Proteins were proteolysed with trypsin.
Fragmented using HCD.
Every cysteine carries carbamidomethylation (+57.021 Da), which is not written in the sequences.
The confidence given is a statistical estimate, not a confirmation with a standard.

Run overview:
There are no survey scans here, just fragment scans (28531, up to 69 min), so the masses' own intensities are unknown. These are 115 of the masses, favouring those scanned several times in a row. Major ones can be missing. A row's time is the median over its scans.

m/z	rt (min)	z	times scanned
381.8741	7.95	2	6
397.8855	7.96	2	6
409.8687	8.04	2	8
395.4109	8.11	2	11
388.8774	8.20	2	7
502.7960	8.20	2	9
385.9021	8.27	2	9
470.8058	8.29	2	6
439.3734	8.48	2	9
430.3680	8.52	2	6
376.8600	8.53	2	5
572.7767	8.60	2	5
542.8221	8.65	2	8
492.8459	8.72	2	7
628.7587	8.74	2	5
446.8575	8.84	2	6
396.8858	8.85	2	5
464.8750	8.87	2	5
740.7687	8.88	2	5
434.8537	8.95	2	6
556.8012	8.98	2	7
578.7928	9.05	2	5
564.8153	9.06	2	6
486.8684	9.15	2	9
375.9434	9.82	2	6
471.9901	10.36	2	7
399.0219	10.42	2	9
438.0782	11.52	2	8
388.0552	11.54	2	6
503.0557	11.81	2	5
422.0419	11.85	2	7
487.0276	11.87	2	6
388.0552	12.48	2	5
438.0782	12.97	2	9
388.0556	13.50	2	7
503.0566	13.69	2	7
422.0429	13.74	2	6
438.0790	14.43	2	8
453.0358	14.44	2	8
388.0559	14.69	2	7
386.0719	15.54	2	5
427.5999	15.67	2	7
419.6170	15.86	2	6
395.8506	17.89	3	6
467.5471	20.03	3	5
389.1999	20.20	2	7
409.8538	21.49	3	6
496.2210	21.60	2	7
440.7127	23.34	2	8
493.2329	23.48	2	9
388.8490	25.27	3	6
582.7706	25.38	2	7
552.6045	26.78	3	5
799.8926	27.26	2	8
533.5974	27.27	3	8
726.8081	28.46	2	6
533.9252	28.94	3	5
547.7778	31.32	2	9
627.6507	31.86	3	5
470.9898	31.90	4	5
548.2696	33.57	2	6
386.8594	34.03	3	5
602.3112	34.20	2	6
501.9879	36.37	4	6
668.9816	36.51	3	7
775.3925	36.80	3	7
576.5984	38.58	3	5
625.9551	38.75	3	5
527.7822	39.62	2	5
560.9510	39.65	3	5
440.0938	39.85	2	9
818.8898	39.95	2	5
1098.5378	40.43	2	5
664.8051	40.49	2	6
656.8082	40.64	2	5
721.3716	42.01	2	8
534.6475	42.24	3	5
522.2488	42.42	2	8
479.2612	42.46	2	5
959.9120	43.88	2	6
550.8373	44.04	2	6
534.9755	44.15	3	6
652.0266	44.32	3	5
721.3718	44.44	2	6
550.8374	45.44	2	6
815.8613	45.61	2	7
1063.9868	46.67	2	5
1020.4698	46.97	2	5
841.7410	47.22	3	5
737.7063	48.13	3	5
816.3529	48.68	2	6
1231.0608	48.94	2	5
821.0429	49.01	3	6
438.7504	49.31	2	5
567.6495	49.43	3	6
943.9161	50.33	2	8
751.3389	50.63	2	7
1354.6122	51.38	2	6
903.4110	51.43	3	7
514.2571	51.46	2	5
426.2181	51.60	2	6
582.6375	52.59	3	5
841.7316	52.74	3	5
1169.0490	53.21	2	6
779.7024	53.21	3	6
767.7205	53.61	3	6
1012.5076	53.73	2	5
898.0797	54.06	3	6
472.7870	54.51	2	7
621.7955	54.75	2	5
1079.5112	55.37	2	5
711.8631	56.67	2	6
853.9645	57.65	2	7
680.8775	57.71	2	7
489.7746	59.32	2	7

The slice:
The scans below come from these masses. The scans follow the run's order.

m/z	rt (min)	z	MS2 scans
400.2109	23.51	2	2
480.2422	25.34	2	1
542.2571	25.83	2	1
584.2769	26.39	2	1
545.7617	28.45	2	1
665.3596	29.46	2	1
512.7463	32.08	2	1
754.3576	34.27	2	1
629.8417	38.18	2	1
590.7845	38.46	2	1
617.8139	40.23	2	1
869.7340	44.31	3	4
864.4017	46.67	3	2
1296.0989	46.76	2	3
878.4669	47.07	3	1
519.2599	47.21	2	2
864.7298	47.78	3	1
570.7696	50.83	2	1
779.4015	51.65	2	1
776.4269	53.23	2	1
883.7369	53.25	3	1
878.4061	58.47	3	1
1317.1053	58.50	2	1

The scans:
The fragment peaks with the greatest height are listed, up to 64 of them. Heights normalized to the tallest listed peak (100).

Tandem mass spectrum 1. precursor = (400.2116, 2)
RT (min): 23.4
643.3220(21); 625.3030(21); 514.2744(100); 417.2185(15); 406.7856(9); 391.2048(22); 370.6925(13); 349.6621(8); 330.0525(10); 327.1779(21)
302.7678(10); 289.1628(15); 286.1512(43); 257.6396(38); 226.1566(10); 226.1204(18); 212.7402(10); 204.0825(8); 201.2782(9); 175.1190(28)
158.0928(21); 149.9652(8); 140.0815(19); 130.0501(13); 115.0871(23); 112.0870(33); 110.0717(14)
Peak assignments: 175.12 -> y1 +R, 289.16 -> y3 +GG, 417.22 -> y4 +Q, 514.27 -> y5 +P, 257.64 -> y5^2, 130.05 -> b1 +[+42.0106]-S, 286.15 -> b2 +R, 625.30 -> b6, 158.09 -> y1-NH3, 327.18 -> y6-NH3^2, 391.20 -> parent-H2O^2, 226.12 -> internal PQ, 112.09 -> imm R-NH3
First choice: [+42.0106]-SRPQGGR
Assignment confidence: 99%

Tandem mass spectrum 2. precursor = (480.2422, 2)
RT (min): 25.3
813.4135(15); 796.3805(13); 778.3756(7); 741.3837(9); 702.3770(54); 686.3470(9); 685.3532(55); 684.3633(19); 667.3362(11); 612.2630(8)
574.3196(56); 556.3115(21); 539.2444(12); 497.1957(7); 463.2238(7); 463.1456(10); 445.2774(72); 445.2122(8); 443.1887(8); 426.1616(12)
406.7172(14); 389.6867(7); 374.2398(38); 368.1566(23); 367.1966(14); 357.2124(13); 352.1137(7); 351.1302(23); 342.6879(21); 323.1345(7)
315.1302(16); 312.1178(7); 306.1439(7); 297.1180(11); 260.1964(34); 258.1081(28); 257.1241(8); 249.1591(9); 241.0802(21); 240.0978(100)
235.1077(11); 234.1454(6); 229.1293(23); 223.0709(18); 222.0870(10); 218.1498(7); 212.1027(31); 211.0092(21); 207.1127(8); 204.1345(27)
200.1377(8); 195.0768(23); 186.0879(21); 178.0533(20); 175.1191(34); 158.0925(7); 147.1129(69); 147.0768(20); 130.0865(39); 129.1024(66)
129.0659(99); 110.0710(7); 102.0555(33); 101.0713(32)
Peak assignments: 147.11 -> y1 +K, 260.20 -> y2 +I, 374.24 -> y3 +N, 445.28 -> y4 +A, 574.32 -> y5 +E, 702.38 -> y6 +Q, 258.11 -> b2 +EQ, 129.10 -> y1-H2O, 130.09 -> y1-NH3, 357.21 -> y3-NH3, 556.31 -> y5-H2O, 684.36 -> y6-H2O, 685.35 -> y6-NH3, 342.69 -> y6-H2O^2, 813.41 -> y7-NH3, 406.72 -> y7-H2O^2, 240.10 -> b2-H2O, 241.08 -> b2-NH3, 368.16 -> b3-H2O, 497.20 -> b4-H2O, 102.06 -> a1, 158.09 -> internal AN-CO, 186.09 -> internal AN, 229.13 -> internal QQ-CO, 257.12 -> internal QQ, 297.12 -> internal EAN-H2O, 315.13 -> internal EAN, 443.19 -> internal QEAN, 101.07 -> imm Q
First choice: EQQEANIK
Assignment confidence: 99%

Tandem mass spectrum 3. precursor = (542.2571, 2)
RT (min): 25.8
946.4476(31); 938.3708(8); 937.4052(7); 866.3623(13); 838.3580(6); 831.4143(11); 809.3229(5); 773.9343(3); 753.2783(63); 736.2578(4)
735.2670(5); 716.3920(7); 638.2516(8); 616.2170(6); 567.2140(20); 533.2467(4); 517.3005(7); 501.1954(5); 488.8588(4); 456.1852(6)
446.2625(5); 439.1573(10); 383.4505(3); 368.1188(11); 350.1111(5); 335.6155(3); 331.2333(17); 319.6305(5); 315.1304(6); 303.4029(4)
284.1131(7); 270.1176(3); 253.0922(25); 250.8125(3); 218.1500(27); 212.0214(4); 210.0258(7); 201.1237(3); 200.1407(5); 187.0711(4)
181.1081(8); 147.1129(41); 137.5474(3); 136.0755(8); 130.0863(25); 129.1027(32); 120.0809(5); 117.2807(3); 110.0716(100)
Peak assignments: 147.11 -> y1 +K, 218.15 -> y2 +A, 331.23 -> y3 +L, 446.26 -> y4 +D, 517.30 -> y5 +A, 716.39 -> y7 +AQ, 831.41 -> y8 +D, 946.45 -> y9 +D, 253.09 -> b2 +HD, 368.12 -> b3 +D, 439.16 -> b4 +A, 567.21 -> b5 +Q, 284.11 -> b5^2, 638.25 -> b6 +A, 319.63 -> b6^2, 753.28 -> b7 +D, 866.36 -> b8 +L, 937.41 -> b9 +A, 129.10 -> y1-H2O, 130.09 -> y1-NH3, 200.14 -> y2-H2O, 201.12 -> y2-NH3, 350.11 -> b3-H2O, 735.27 -> b7-H2O, 736.26 -> b7-NH3, 533.25 -> parent-H2O^2, 187.07 -> internal DA, 315.13 -> internal DAQ, 110.07 -> imm H
First choice: HDDAQADLAK
Assignment confidence: 99%

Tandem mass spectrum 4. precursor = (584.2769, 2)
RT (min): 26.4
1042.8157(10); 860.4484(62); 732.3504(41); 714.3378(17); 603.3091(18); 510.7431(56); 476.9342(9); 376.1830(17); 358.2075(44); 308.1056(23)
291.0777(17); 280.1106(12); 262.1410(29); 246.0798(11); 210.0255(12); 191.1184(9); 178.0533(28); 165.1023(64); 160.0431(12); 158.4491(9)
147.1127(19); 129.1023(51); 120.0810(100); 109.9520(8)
Peak assignments: 147.11 -> y1 +K, 262.14 -> y2 +D, 376.18 -> y3 +N, 603.31 -> y5 +NI, 732.35 -> y6 +E, 860.45 -> y7 +K, 510.74 -> y8^2 +C, 308.11 -> b2 +FC, 129.10 -> y1-H2O, 714.34 -> y6-H2O, 280.11 -> a2, 120.08 -> imm F
First choice: FCKENINDK
Assignment confidence: 99%

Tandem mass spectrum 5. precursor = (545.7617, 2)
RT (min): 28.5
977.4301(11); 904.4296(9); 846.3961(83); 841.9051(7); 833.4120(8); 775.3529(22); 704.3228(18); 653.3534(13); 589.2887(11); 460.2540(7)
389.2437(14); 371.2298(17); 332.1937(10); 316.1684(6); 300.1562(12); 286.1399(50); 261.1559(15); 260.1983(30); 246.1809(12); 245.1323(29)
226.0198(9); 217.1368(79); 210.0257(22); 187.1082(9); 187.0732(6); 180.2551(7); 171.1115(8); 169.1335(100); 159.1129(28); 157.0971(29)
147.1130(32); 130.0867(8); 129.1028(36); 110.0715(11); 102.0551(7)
Peak assignments: 147.11 -> y1 +K, 261.16 -> y2 +N, 332.19 -> y3 +A, 460.25 -> y4 +Q, 589.29 -> y5 +E, 704.32 -> y6 +D, 775.35 -> y7 +A, 846.40 -> y8 +A, 977.43 -> y9 +M, 245.13 -> b2 +LM, 316.17 -> b3 +A, 129.10 -> y1-H2O, 130.09 -> y1-NH3, 217.14 -> a2, 187.07 -> internal AD, 102.06 -> imm E
First choice: LMAADEQANK
Assignment confidence: 99%

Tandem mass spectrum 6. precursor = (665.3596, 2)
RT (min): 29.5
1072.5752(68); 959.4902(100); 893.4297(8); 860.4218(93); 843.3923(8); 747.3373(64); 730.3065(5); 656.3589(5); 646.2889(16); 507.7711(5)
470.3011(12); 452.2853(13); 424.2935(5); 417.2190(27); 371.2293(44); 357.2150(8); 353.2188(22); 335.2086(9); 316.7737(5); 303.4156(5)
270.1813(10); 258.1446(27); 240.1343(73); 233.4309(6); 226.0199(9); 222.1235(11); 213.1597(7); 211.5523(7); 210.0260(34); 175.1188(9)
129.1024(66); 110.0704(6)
Peak assignments: 175.12 -> y1 +R, 417.22 -> y3 +QN, 646.29 -> y5 +ND, 747.34 -> y6 +T, 860.42 -> y7 +I, 959.49 -> y8 +V, 1072.58 -> y9 +I, 258.14 -> b2 +EK, 371.23 -> b3 +I, 470.30 -> b4 +V, 730.31 -> y6-NH3, 843.39 -> y7-NH3, 240.13 -> b2-H2O, 353.22 -> b3-H2O, 452.29 -> b4-H2O, 656.36 -> parent-H2O^2, 213.16 -> internal IV
First choice: EKIVITNDQNR
Assignment confidence: 99%

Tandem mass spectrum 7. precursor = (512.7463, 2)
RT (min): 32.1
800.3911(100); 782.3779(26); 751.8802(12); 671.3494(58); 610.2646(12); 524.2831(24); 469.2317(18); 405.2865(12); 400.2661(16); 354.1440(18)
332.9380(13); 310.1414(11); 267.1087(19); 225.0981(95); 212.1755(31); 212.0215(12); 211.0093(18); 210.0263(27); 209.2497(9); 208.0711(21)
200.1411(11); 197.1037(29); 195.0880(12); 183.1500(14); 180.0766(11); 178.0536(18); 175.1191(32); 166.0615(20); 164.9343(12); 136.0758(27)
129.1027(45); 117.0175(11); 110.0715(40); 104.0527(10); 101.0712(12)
Peak assignments: 175.12 -> y1 +R, 524.28 -> y4 +SVY, 671.35 -> y5 +F, 800.39 -> y6 +E, 469.23 -> y7^2 +H, 225.10 -> b2 +SH, 354.14 -> b3 +E, 782.38 -> y6-H2O, 197.10 -> a2, 267.11 -> internal HE, 110.07 -> imm H, 136.08 -> imm Y
First choice: SHEFSVYR
Assignment confidence: 99%

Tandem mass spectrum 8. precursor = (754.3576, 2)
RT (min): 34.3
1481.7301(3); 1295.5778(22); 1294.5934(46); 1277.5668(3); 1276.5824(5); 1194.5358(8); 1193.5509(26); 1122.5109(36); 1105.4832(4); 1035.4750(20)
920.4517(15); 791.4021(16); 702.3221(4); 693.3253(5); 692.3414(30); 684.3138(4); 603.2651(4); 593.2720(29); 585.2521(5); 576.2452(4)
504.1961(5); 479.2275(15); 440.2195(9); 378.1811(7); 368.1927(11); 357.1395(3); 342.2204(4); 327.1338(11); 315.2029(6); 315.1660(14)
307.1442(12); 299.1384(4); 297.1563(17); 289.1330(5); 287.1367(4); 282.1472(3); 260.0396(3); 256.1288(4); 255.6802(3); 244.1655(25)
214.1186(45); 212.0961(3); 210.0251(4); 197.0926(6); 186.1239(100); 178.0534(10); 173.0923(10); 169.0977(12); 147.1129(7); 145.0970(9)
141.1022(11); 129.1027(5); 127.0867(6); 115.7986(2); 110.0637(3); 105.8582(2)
Peak assignments: 147.11 -> y1 +K, 307.14 -> y2 +C, 378.18 -> y3 +A, 479.23 -> y4 +T, 593.27 -> y5 +N, 692.34 -> y6 +V, 791.40 -> y7 +V, 920.45 -> y8 +E, 1035.48 -> y9 +D, 1122.51 -> y10 +S, 1193.55 -> y11 +A, 1294.59 -> y12 +T, 214.12 -> b2 +NV, 315.17 -> b3 +T, 129.10 -> y1-H2O, 289.13 -> y2-H2O, 576.25 -> y5-NH3, 1105.48 -> y10-NH3, 1276.58 -> y12-H2O, 1277.57 -> y12-NH3, 197.09 -> b2-NH3, 297.16 -> b3-H2O, 368.19 -> b4-H2O, 186.12 -> a2, 145.10 -> internal TA-CO, 173.09 -> internal TA, 287.14 -> internal NTA
First choice: NVTASDEVVNTACK
Assignment confidence: 99%

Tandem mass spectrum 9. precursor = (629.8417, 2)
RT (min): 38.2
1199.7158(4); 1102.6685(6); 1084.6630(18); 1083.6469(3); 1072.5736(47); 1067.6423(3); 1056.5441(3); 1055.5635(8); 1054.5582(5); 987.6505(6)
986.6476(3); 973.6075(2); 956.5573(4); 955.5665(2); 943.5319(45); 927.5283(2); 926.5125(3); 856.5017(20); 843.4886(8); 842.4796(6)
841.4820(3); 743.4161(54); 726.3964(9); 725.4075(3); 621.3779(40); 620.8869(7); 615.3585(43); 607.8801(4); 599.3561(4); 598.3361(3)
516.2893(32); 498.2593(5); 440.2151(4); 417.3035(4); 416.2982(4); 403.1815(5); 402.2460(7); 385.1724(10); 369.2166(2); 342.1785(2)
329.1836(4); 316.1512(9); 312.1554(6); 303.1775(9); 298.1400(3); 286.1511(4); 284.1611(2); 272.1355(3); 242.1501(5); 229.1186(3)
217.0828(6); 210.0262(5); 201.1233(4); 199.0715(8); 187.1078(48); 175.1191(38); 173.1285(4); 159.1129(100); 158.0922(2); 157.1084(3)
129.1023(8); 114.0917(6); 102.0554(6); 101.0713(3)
Peak assignments: 175.12 -> y1 +R, 303.18 -> y2 +Q, 402.25 -> y3 +V, 516.29 -> y4 +N, 615.36 -> y5 +V, 743.42 -> y6 +Q, 856.50 -> y7 +L, 943.53 -> y8 +S, 1072.57 -> y9 +E, 187.11 -> b2 +SV, 316.15 -> b3 +E, 403.18 -> b4 +S, 157.11 -> y1-H2O, 158.09 -> y1-NH3, 286.15 -> y2-NH3, 598.34 -> y5-NH3, 726.40 -> y6-NH3, 926.51 -> y8-NH3, 1054.56 -> y9-H2O, 298.14 -> b3-H2O, 385.17 -> b4-H2O, 498.26 -> b5-H2O, 159.11 -> a2, 173.13 -> internal SL-CO, 199.07 -> internal ES-H2O, 201.12 -> internal SL, 217.08 -> internal ES, 229.12 -> internal VE, 242.15 -> internal LQ, 329.18 -> internal SLQ, 342.18 -> internal QVN, 101.07 -> imm Q, 102.06 -> imm E
First choice: SVESLQVNVQR
Assignment confidence: 99%

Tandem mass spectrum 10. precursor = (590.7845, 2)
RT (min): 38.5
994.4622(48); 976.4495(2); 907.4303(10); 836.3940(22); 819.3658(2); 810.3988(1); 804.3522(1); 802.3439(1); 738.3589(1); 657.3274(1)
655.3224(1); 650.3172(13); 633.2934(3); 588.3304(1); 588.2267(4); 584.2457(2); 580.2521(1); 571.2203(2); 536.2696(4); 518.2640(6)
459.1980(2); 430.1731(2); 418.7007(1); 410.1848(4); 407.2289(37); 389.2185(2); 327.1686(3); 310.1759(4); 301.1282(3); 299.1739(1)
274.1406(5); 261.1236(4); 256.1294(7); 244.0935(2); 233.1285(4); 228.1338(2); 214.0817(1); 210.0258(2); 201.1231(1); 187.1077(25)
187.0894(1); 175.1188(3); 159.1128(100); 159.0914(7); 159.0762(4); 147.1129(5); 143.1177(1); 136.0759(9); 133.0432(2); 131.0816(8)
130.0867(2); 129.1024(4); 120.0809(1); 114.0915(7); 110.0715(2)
Peak assignments: 147.11 -> y1 +K, 310.18 -> y2 +Y, 407.23 -> y3 +P, 536.27 -> y4 +E, 650.32 -> y5 +N, 836.39 -> y6 +W, 418.70 -> y6^2, 907.43 -> y7 +A, 994.46 -> y8 +S, 187.11 -> b2 +SV, 274.14 -> b3 +S, 129.10 -> y1-H2O, 130.09 -> y1-NH3, 389.22 -> y3-H2O, 518.26 -> y4-H2O, 633.29 -> y5-NH3, 819.37 -> y6-NH3, 410.18 -> y6-NH3^2, 976.45 -> y8-H2O, 256.13 -> b3-H2O, 327.17 -> b4-H2O, 159.11 -> a2, 131.08 -> internal SA-CO, 159.08 -> internal SA, 233.13 -> internal PY-CO, 244.09 -> internal NE, 261.12 -> internal PY, 301.13 -> internal WN, 430.17 -> internal WNE, 459.20 -> internal SAWN, 136.08 -> imm Y, 159.09 -> imm W
First choice: SVSAWNEPYK
Assignment confidence: 99%

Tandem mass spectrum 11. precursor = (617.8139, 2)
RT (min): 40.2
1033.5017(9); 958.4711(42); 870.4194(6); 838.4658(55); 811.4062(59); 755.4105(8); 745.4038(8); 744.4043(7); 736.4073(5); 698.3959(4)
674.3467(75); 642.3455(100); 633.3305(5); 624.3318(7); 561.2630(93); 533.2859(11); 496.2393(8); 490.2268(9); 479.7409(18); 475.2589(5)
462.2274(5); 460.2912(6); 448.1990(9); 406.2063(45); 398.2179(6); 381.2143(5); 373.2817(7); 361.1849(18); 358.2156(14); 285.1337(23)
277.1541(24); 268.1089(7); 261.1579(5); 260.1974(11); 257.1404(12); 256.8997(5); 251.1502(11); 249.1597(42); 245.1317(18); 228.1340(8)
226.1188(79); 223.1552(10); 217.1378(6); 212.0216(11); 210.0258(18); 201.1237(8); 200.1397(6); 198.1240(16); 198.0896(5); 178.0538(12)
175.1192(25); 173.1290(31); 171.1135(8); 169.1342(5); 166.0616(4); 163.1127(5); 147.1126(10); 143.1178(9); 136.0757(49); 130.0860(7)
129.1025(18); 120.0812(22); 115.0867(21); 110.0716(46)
Peak assignments: 175.12 -> y1 +R, 361.18 -> y3 +GE, 490.23 -> y4 +E, 561.26 -> y5 +A, 674.35 -> y6 +I, 811.41 -> y7 +H, 406.21 -> y7^2, 958.47 -> y8 +F, 479.74 -> y8^2, 277.15 -> b2 +LY, 745.40 -> b6, 249.16 -> a2, 223.16 -> internal HI-CO, 251.15 -> internal HI, 257.14 -> internal FH-CO, 285.13 -> internal FH, 398.22 -> internal FHI, 448.20 -> internal YFH, 110.07 -> imm H, 120.08 -> imm F, 136.08 -> imm Y
First choice: LYFHIAEGER
Assignment confidence: 99%

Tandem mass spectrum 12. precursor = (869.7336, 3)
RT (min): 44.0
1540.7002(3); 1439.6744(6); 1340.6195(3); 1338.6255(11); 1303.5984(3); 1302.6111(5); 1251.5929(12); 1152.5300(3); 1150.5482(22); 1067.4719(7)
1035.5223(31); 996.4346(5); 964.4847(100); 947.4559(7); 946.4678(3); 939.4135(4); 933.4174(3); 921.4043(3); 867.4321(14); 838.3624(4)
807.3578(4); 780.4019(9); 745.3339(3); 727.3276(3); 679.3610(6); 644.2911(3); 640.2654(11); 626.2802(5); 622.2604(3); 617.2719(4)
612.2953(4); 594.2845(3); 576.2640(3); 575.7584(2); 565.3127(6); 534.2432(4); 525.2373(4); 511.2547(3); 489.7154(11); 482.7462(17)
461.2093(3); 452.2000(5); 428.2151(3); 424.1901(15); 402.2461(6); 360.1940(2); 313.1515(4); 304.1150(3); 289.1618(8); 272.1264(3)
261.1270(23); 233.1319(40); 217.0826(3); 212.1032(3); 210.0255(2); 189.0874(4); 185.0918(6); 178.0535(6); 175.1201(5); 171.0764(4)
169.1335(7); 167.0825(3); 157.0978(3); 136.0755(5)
Peak assignments: 175.12 -> y1 +R, 289.16 -> y2 +N, 402.25 -> y3 +L, 565.31 -> y4 +Y, 780.40 -> y6 +TN, 867.43 -> y7 +S, 964.48 -> y8 +P, 482.75 -> y8^2, 1035.52 -> y9 +A, 1150.55 -> y10 +D, 1251.59 -> y11 +T, 1338.63 -> y12 +S, 1439.67 -> y13 +T, 261.13 -> b2 +M[+15.9949]I, 424.19 -> b3 +Y, 525.24 -> b4 +T, 640.27 -> b5 +D, 838.36 -> b7 +PT, 939.41 -> b8 +T, 996.43 -> b9 +G, 1067.47 -> b10 +A, 946.47 -> y8-H2O, 947.46 -> y8-NH3, 360.19 -> b3-CH4SO, 576.26 -> b5-CH4SO, 622.26 -> b5-H2O, 921.40 -> b8-H2O, 233.13 -> a2, 157.10 -> internal PS-CO, 167.08 -> internal PS-H2O, 171.08 -> internal TS-H2O, 185.09 -> internal PS, 189.09 -> internal TS, 217.08 -> internal TD, 304.12 -> internal STD, 428.22 -> internal PTTGA, 136.08 -> imm Y
First choice: M[+15.9949]IYTDPTTGATTSTDAPSTNYLNR
Assignment confidence: 99%

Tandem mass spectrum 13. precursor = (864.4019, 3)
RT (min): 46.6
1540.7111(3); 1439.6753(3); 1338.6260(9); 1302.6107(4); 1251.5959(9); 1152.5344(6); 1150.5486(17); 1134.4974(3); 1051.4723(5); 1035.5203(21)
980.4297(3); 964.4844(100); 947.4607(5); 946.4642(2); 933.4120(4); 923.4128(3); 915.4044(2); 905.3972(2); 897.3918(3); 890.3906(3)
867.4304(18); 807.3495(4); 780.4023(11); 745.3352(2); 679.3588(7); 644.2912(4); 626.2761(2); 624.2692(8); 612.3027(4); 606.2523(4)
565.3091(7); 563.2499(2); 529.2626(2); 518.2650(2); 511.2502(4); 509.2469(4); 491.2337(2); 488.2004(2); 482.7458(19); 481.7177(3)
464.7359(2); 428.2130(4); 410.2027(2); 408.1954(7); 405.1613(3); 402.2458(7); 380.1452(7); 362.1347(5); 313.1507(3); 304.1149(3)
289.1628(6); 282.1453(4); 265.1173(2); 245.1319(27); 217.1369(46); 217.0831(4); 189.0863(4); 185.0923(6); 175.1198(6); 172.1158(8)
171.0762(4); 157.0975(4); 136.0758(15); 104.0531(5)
Compared with scan 12, this peptide measures about 16.00 Da lighter. Shared peaks include that scan's y7, y8, y8^2, y9, y10, y11, y12 and y13. Shifted by that mass: that scan's b2 to 245.13, b3 to 408.20, b4 to 509.25, b5 to 624.27, b8 to 923.41.
Peak assignments: 175.12 -> y1 +R, 289.16 -> y2 +N, 402.25 -> y3 +L, 565.31 -> y4 +Y, 679.36 -> y5 +N, 780.40 -> y6 +T, 867.43 -> y7 +S, 964.48 -> y8 +P, 482.75 -> y8^2, 1035.52 -> y9 +A, 518.27 -> y9^2, 1150.55 -> y10 +D, 1251.60 -> y11 +T, 1338.63 -> y12 +S, 1439.68 -> y13 +T, 1540.71 -> y14 +T, 245.13 -> b2 +MI, 408.20 -> b3 +Y, 509.25 -> b4 +T, 624.27 -> b5 +D, 923.41 -> b8 +PTT, 980.43 -> b9 +G, 1051.47 -> b10 +A, 1152.53 -> b11 +T, 947.46 -> y8-NH3, 491.23 -> b4-H2O, 217.14 -> a2, 157.10 -> internal PS-CO, 171.08 -> internal TS-H2O, 185.09 -> internal PS, 189.09 -> internal TS, 217.08 -> internal TD, 265.12 -> internal YT, 304.11 -> internal STD, 362.13 -> internal YTD-H2O, 380.15 -> internal YTD, 405.16 -> internal TSTD, 428.21 -> internal PTTGA, 529.26 -> internal PTTGAT, 563.25 -> internal PSTNY, 104.05 -> imm M, 136.08 -> imm Y
First choice: MIYTDPTTGATTSTDAPSTNYLNR
Assignment confidence: 99%

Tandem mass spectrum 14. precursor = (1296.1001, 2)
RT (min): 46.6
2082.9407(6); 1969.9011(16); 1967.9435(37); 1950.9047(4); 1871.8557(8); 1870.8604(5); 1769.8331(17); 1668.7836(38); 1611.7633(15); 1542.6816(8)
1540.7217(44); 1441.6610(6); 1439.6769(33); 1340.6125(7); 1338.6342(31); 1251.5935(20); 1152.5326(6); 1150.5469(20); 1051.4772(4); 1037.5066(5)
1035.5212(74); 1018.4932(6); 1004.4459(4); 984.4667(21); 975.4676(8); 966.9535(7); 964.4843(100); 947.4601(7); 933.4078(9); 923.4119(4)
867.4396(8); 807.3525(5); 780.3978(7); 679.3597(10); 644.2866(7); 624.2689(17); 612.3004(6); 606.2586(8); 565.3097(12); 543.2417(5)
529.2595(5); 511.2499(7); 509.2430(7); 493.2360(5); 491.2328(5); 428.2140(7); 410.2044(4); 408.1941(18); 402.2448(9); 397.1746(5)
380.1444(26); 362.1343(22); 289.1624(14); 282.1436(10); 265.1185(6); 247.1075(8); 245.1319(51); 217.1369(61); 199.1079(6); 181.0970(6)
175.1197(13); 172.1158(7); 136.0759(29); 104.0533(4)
Same neutral mass as scan 13, at another charge and at about the same time. Recurring here: that scan's y7, y8, y9, y10, y11, y12, y13 and y14.
Peak assignments: 175.12 -> y1 +R, 289.16 -> y2 +N, 402.24 -> y3 +L, 565.31 -> y4 +Y, 679.36 -> y5 +N, 780.40 -> y6 +T, 867.44 -> y7 +S, 964.48 -> y8 +P, 1035.52 -> y9 +A, 1150.55 -> y10 +D, 1251.59 -> y11 +T, 1338.63 -> y12 +S, 1439.68 -> y13 +T, 1540.72 -> y14 +T, 1611.76 -> y15 +A, 1668.78 -> y16 +G, 1769.83 -> y17 +T, 1870.86 -> y18 +T, 1967.94 -> y19 +P, 984.47 -> y19^2, 2082.94 -> y20 +D, 245.13 -> b2 +MI, 408.19 -> b3 +Y, 509.24 -> b4 +T, 624.27 -> b5 +D, 923.41 -> b8 +PTT, 1051.48 -> b10 +GA, 1152.53 -> b11 +T, 1340.61 -> b13 +TS, 1441.66 -> b14 +T, 947.46 -> y8-NH3, 1018.49 -> y9-NH3, 1950.90 -> y19-NH3, 975.47 -> y19-H2O^2, 491.23 -> b4-H2O, 606.26 -> b5-H2O, 217.14 -> a2, 181.10 -> internal PT-H2O, 199.11 -> internal PT, 247.11 -> internal YT-H2O, 265.12 -> internal YT, 362.13 -> internal YTD-H2O, 380.14 -> internal YTD, 428.21 -> internal PTTGA, 529.26 -> internal PTTGAT, 104.05 -> imm M, 136.08 -> imm Y, 1871.86 -> y18 isotope
First choice: MIYTDPTTGATTSTDAPSTNYLNR
Assignment confidence: 99%

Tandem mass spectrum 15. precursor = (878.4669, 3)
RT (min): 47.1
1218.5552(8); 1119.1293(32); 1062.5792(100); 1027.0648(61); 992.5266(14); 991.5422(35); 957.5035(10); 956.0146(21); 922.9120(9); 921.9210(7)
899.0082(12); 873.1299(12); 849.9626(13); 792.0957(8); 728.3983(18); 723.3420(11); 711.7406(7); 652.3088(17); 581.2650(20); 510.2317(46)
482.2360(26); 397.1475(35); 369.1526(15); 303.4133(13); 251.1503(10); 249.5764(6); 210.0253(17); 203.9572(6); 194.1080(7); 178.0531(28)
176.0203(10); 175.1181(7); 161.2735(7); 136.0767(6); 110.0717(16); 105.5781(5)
Peak assignments: 175.12 -> y1 +R, 957.50 -> y10, 728.40 -> y15^2, 899.01 -> y18^2 +VLE, 956.01 -> y19^2 +N, 991.54 -> y20^2 +A, 1027.06 -> y21^2 +A, 1062.58 -> y22^2 +A, 1119.13 -> y23^2 +L, 397.15 -> b4, 510.23 -> b5 +L, 581.27 -> b6 +A, 652.31 -> b7 +A, 723.34 -> b8 +A, 1218.56 -> b13-NH3, 369.15 -> a4, 482.24 -> a5, 251.15 -> internal HL, 110.07 -> imm H
First choice: SGDHLAAANVLEGLATRPGSGATLAQR
Assignment confidence: 90%

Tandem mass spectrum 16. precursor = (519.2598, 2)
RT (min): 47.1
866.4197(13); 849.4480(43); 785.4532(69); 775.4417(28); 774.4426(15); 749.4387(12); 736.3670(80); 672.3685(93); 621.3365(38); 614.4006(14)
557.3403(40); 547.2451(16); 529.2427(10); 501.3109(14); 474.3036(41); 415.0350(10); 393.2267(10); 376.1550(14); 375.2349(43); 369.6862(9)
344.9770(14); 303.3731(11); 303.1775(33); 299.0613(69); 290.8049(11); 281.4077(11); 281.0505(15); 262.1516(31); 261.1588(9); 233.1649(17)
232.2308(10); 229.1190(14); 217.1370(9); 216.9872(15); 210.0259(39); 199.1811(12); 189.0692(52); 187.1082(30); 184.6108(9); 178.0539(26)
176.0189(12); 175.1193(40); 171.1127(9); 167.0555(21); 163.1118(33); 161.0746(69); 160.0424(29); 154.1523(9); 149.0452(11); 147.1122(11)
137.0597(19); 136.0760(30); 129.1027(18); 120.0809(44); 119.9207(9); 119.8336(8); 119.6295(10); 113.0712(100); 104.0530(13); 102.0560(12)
Peak assignments: 175.12 -> y1 +R, 262.15 -> y2 +S, 375.23 -> y3 +I, 474.30 -> y4 +V, 621.34 -> y5 +M[+15.9949], 736.37 -> y6 +D, 849.45 -> y7 +L, 189.07 -> b2 +GM, 557.34 -> y5-CH4SO, 672.37 -> y6-CH4SO, 785.45 -> y7-CH4SO, 161.07 -> a2, 376.16 -> internal LDM[+15.9949], 104.05 -> imm M
First choice: GMLDM[+15.9949]VISR
Assignment confidence: 99%

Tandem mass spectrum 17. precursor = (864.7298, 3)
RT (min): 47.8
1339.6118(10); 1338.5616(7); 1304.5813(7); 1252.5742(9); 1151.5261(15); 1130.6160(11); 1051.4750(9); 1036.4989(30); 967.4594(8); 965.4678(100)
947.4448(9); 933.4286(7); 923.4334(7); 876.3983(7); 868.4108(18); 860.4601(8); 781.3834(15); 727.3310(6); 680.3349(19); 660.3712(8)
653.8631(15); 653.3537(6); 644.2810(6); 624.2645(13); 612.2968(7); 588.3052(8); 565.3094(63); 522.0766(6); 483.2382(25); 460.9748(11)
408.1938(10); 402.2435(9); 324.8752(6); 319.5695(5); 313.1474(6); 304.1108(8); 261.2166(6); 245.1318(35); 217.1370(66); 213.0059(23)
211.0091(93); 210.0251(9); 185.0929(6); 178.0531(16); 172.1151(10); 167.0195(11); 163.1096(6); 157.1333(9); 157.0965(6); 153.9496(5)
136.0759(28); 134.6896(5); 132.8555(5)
Relative to scan 14, the neutral mass is about 0.98 Da heavier. The peaks in common include that scan's b2, b3, b5, b10, y3 and y4. Shifted by that mass: that scan's y5 to 680.33, y6 to 781.38, y7 to 868.41, y8 to 965.47, y9 to 1036.50.
Peak assignments: 402.24 -> y3 +LNR, 565.31 -> y4 +Y, 680.33 -> y5 +N[+0.9840], 781.38 -> y6 +T, 868.41 -> y7 +S, 965.47 -> y8 +P, 483.24 -> y8^2, 1036.50 -> y9 +A, 1151.53 -> y10 +D, 1252.57 -> y11 +T, 1339.61 -> y12 +S, 245.13 -> b2 +MI, 408.19 -> b3 +Y, 624.26 -> b5 +TD, 1051.48 -> b10, 947.44 -> y8-H2O, 217.14 -> a2, 157.10 -> internal PS-CO, 185.09 -> internal PS, 304.11 -> internal STD, 136.08 -> imm Y
First choice: MIYTDPTTGATTSTDAPSTN[+0.9840]YLNR
Assignment confidence: 98%

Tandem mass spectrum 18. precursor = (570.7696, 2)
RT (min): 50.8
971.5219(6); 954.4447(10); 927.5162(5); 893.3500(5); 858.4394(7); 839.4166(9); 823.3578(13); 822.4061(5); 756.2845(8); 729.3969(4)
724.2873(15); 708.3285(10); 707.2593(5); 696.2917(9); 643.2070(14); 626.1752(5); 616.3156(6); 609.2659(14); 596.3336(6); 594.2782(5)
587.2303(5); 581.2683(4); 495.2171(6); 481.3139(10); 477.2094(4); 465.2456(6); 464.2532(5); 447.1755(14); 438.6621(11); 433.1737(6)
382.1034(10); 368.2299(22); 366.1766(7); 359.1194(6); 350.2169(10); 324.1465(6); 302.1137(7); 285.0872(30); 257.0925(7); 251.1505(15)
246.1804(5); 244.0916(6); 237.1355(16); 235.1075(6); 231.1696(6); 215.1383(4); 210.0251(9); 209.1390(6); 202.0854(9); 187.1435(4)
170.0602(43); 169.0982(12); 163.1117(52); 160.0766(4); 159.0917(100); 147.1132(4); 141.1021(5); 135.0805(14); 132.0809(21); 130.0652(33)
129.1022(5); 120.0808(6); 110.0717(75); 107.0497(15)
Peak assignments: 231.17 -> y2 +VL, 368.23 -> y3 +H, 481.31 -> y4 +L, 596.33 -> y5 +D, 839.42 -> y7 +NE, 954.44 -> y8 +D, 302.11 -> b2 +WD, 350.22 -> y3-H2O, 822.41 -> y7-NH3, 643.21 -> b5-NH3, 756.28 -> b6-NH3, 893.35 -> b7-NH3, 447.18 -> b7-NH3^2, 359.12 -> internal DNE, 366.18 -> internal DLH, 465.25 -> internal DLHV, 495.22 -> internal EDLH, 110.07 -> imm H, 159.09 -> imm W
First choice: WDNEDLHVL
Assignment confidence: 99%

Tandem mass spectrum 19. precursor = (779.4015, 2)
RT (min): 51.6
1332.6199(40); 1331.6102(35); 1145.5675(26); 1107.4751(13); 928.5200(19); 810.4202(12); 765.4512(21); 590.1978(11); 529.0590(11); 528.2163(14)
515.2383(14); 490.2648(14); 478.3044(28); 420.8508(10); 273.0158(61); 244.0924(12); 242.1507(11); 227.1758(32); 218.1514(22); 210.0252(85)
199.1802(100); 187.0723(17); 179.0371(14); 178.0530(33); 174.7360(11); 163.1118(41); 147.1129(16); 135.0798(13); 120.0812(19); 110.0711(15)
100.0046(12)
Peak assignments: 147.11 -> y1 +K, 218.15 -> y2 +A, 478.30 -> y4 +FL, 765.45 -> y7 +STV, 928.52 -> y8 +Y, 1145.57 -> y10 +GC, 227.18 -> b2 +LI, 199.18 -> a2, 187.07 -> internal GE, 244.09 -> internal GEG, 120.08 -> imm F
First choice: LIGEGCYSTVFLAK
Assignment confidence: 99%

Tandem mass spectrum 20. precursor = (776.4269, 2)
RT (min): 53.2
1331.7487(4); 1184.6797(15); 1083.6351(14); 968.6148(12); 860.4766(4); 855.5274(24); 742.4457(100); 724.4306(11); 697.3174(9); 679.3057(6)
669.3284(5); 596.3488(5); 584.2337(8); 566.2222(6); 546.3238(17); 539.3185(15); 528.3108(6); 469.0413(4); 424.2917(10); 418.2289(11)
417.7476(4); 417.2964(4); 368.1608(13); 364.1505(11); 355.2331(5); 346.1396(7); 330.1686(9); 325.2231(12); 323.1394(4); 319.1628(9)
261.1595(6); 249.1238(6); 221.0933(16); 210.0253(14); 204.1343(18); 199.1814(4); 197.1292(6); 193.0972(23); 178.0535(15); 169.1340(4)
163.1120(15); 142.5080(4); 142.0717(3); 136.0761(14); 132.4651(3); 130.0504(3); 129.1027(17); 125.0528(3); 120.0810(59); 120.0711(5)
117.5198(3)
Peak assignments: 204.13 -> y2 +GK, 319.16 -> y3 +D, 418.23 -> y4 +V, 546.32 -> y5 +K, 742.45 -> y7 +PV, 855.53 -> y8 +I, 968.61 -> y9 +L, 1083.64 -> y10 +D, 1184.68 -> y11 +T, 1331.75 -> y12 +F, 221.09 -> b2 +GY, 368.16 -> b3 +F, 584.23 -> b5 +TD, 697.32 -> b6 +L, 129.10 -> y1-H2O, 528.31 -> y5-H2O, 724.43 -> y7-H2O, 566.22 -> b5-H2O, 679.31 -> b6-H2O, 193.10 -> a2, 169.13 -> internal PV-CO, 197.13 -> internal PV, 249.12 -> internal FT, 325.22 -> internal PVK, 346.14 -> internal FTD-H2O, 364.15 -> internal FTD, 424.29 -> internal PVKV, 539.32 -> internal PVKVD, 120.08 -> imm F, 136.08 -> imm Y
First choice: GYFTDLIPVKVDGK
Assignment confidence: 99%

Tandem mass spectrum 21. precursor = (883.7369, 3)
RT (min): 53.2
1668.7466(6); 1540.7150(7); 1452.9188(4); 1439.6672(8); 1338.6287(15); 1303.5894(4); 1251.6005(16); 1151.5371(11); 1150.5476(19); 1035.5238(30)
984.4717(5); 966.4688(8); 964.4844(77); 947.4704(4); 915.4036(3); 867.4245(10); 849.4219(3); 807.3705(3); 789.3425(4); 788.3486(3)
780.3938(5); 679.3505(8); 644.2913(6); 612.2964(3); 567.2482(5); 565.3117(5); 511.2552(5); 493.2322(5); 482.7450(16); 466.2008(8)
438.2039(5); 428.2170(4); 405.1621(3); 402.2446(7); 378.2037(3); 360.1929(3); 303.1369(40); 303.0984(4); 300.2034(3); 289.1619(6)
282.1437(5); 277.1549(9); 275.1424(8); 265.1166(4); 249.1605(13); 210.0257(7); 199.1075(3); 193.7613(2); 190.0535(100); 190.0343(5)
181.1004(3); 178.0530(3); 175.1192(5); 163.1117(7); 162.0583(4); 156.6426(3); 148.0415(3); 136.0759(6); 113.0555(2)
Compared with scan 12, this peptide measures about 42.01 Da heavier. The peaks in common include scan 12's y7, y8, y8^2, y9, y10, y11, y12 and y13. Shifted by that mass: scan 12's b2 to 303.14, b3 to 466.20, b4 to 567.25.
Peak assignments: 175.12 -> y1 +R, 289.16 -> y2 +N, 402.24 -> y3 +L, 565.31 -> y4 +Y, 679.35 -> y5 +N, 780.39 -> y6 +T, 867.42 -> y7 +S, 964.48 -> y8 +P, 482.75 -> y8^2, 1035.52 -> y9 +A, 1150.55 -> y10 +D, 1251.60 -> y11 +T, 1338.63 -> y12 +S, 1439.67 -> y13 +T, 1540.72 -> y14 +T, 984.47 -> y19^2, 190.05 -> b1 +[+42.0106]-M[+15.9949], 303.14 -> b2 +I, 466.20 -> b3 +Y, 567.25 -> b4 +T, 849.42 -> y7-H2O, 947.47 -> y8-NH3, 162.06 -> a1, 275.14 -> a2, 438.20 -> a3, 199.11 -> internal PT, 249.16 -> internal IY-CO, 265.12 -> internal YT, 277.15 -> internal IY, 360.19 -> internal IYT-H2O, 378.20 -> internal IYT, 405.16 -> internal TSTD, 428.22 -> internal PTTGA, 493.23 -> internal IYTD, 136.08 -> imm Y
First choice: [+42.0106]-M[+15.9949]IYTDPTTGATTSTDAPSTNYLNR
Assignment confidence: 99%

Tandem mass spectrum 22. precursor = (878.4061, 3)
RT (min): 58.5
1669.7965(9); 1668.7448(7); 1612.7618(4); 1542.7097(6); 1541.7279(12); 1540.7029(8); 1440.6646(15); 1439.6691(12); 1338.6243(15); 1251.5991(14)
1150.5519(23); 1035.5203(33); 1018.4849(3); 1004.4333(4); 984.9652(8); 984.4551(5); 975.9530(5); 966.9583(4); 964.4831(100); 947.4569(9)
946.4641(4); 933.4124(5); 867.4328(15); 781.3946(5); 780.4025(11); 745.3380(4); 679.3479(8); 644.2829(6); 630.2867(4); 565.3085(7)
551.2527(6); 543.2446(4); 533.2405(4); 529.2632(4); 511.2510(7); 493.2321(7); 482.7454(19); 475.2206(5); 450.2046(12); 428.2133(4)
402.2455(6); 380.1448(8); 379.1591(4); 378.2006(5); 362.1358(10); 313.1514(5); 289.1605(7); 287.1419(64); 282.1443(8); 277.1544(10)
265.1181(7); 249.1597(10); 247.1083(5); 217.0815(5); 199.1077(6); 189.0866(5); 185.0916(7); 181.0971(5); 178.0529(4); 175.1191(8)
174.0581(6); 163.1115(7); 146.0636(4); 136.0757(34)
Relative to scan 21, this peptide measures about 15.99 Da lighter. Shared peaks include scan 21's y8^2, y9, y10, y11, y12, y13, y14 and y19^2. Shifted by that mass: scan 21's b1 to 174.06, b2 to 287.14, b3 to 450.20, b4 to 551.25.
Peak assignments: 175.12 -> y1 +R, 289.16 -> y2 +N, 402.25 -> y3 +L, 565.31 -> y4 +Y, 679.35 -> y5 +N, 780.40 -> y6 +T, 867.43 -> y7 +S, 964.48 -> y8 +P, 482.75 -> y8^2, 1035.52 -> y9 +A, 1150.55 -> y10 +D, 1251.60 -> y11 +T, 1338.62 -> y12 +S, 1439.67 -> y13 +T, 1540.70 -> y14 +T, 984.46 -> y19^2, 174.06 -> b1 +[+42.0106]-M, 287.14 -> b2 +I, 450.20 -> b3 +Y, 551.25 -> b4 +T, 946.46 -> y8-H2O, 947.46 -> y8-NH3, 1018.48 -> y9-NH3, 975.95 -> y19-NH3^2, 533.24 -> b4-H2O, 1004.43 -> b9-H2O, 146.06 -> a1, 181.10 -> internal PT-H2O, 185.09 -> internal PS, 189.09 -> internal TS, 199.11 -> internal PT, 217.08 -> internal TD, 247.11 -> internal YT-H2O, 249.16 -> internal IY-CO, 265.12 -> internal YT, 277.15 -> internal IY, 362.14 -> internal YTD-H2O, 378.20 -> internal IYT, 379.16 -> internal TNY, 380.14 -> internal YTD, 428.21 -> internal PTTGA, 493.23 -> internal IYTD, 529.26 -> internal PTTGAT, 136.08 -> imm Y, 984.97 -> y19^2 isotope, 1440.66 -> y13 isotope
First choice: [+42.0106]-MIYTDPTTGATTSTDAPSTNYLNR
Assignment confidence: 99%

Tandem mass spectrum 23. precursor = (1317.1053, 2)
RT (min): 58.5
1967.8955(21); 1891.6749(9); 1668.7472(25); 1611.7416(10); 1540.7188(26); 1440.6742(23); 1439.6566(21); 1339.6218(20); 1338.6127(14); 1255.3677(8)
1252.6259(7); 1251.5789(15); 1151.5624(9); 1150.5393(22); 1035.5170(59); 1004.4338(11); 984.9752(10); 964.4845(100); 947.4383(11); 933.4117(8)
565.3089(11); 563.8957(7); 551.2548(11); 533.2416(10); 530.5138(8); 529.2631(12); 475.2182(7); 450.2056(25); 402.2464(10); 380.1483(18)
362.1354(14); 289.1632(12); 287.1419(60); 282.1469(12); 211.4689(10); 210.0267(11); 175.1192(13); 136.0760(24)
Same neutral mass as scan 22, in a different charge state and at about the same time. The peaks in common include that scan's y4, y8, y9, y10, y11, y12, y13 and y14.
Peak assignments: 175.12 -> y1 +R, 289.16 -> y2 +N, 402.25 -> y3 +L, 565.31 -> y4 +Y, 964.48 -> y8, 1035.52 -> y9 +A, 1150.54 -> y10 +D, 1251.58 -> y11 +T, 1338.61 -> y12 +S, 1439.66 -> y13 +T, 1540.72 -> y14 +T, 1611.74 -> y15 +A, 1967.90 -> y19, 287.14 -> b2 +[+42.0106]-MI, 450.21 -> b3 +Y, 551.25 -> b4 +T, 533.24 -> b4-H2O, 1004.43 -> b9-H2O, 529.26 -> internal PTTGAT, 136.08 -> imm Y, 1339.62 -> y12 isotope
First choice: [+42.0106]-MIYTDPTTGATTSTDAPSTNYLNR
Assignment confidence: 99%

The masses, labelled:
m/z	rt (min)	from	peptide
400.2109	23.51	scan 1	[+42.0106]-SRPQGGR
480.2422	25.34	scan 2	EQQEANIK
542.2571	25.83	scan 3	HDDAQADLAK
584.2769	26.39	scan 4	FCKENINDK
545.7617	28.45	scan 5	LMAADEQANK
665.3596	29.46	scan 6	EKIVITNDQNR
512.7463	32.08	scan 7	SHEFSVYR
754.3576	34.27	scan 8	NVTASDEVVNTACK
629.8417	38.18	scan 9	SVESLQVNVQR
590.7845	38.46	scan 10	SVSAWNEPYK
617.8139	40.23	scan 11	LYFHIAEGER
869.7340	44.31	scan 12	M[+15.9949]IYTDPTTGATTSTDAPSTNYLNR
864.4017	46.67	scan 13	MIYTDPTTGATTSTDAPSTNYLNR
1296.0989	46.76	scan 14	MIYTDPTTGATTSTDAPSTNYLNR
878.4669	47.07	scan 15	SGDHLAAANVLEGLATRPGSGATLAQR
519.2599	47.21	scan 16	GMLDM[+15.9949]VISR
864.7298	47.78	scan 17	MIYTDPTTGATTSTDAPSTN[+0.9840]YLNR
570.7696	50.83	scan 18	WDNEDLHVL
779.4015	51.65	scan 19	LIGEGCYSTVFLAK
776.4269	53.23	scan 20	GYFTDLIPVKVDGK
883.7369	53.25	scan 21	[+42.0106]-M[+15.9949]IYTDPTTGATTSTDAPSTNYLNR
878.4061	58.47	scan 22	[+42.0106]-MIYTDPTTGATTSTDAPSTNYLNR
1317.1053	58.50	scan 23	[+42.0106]-MIYTDPTTGATTSTDAPSTNYLNR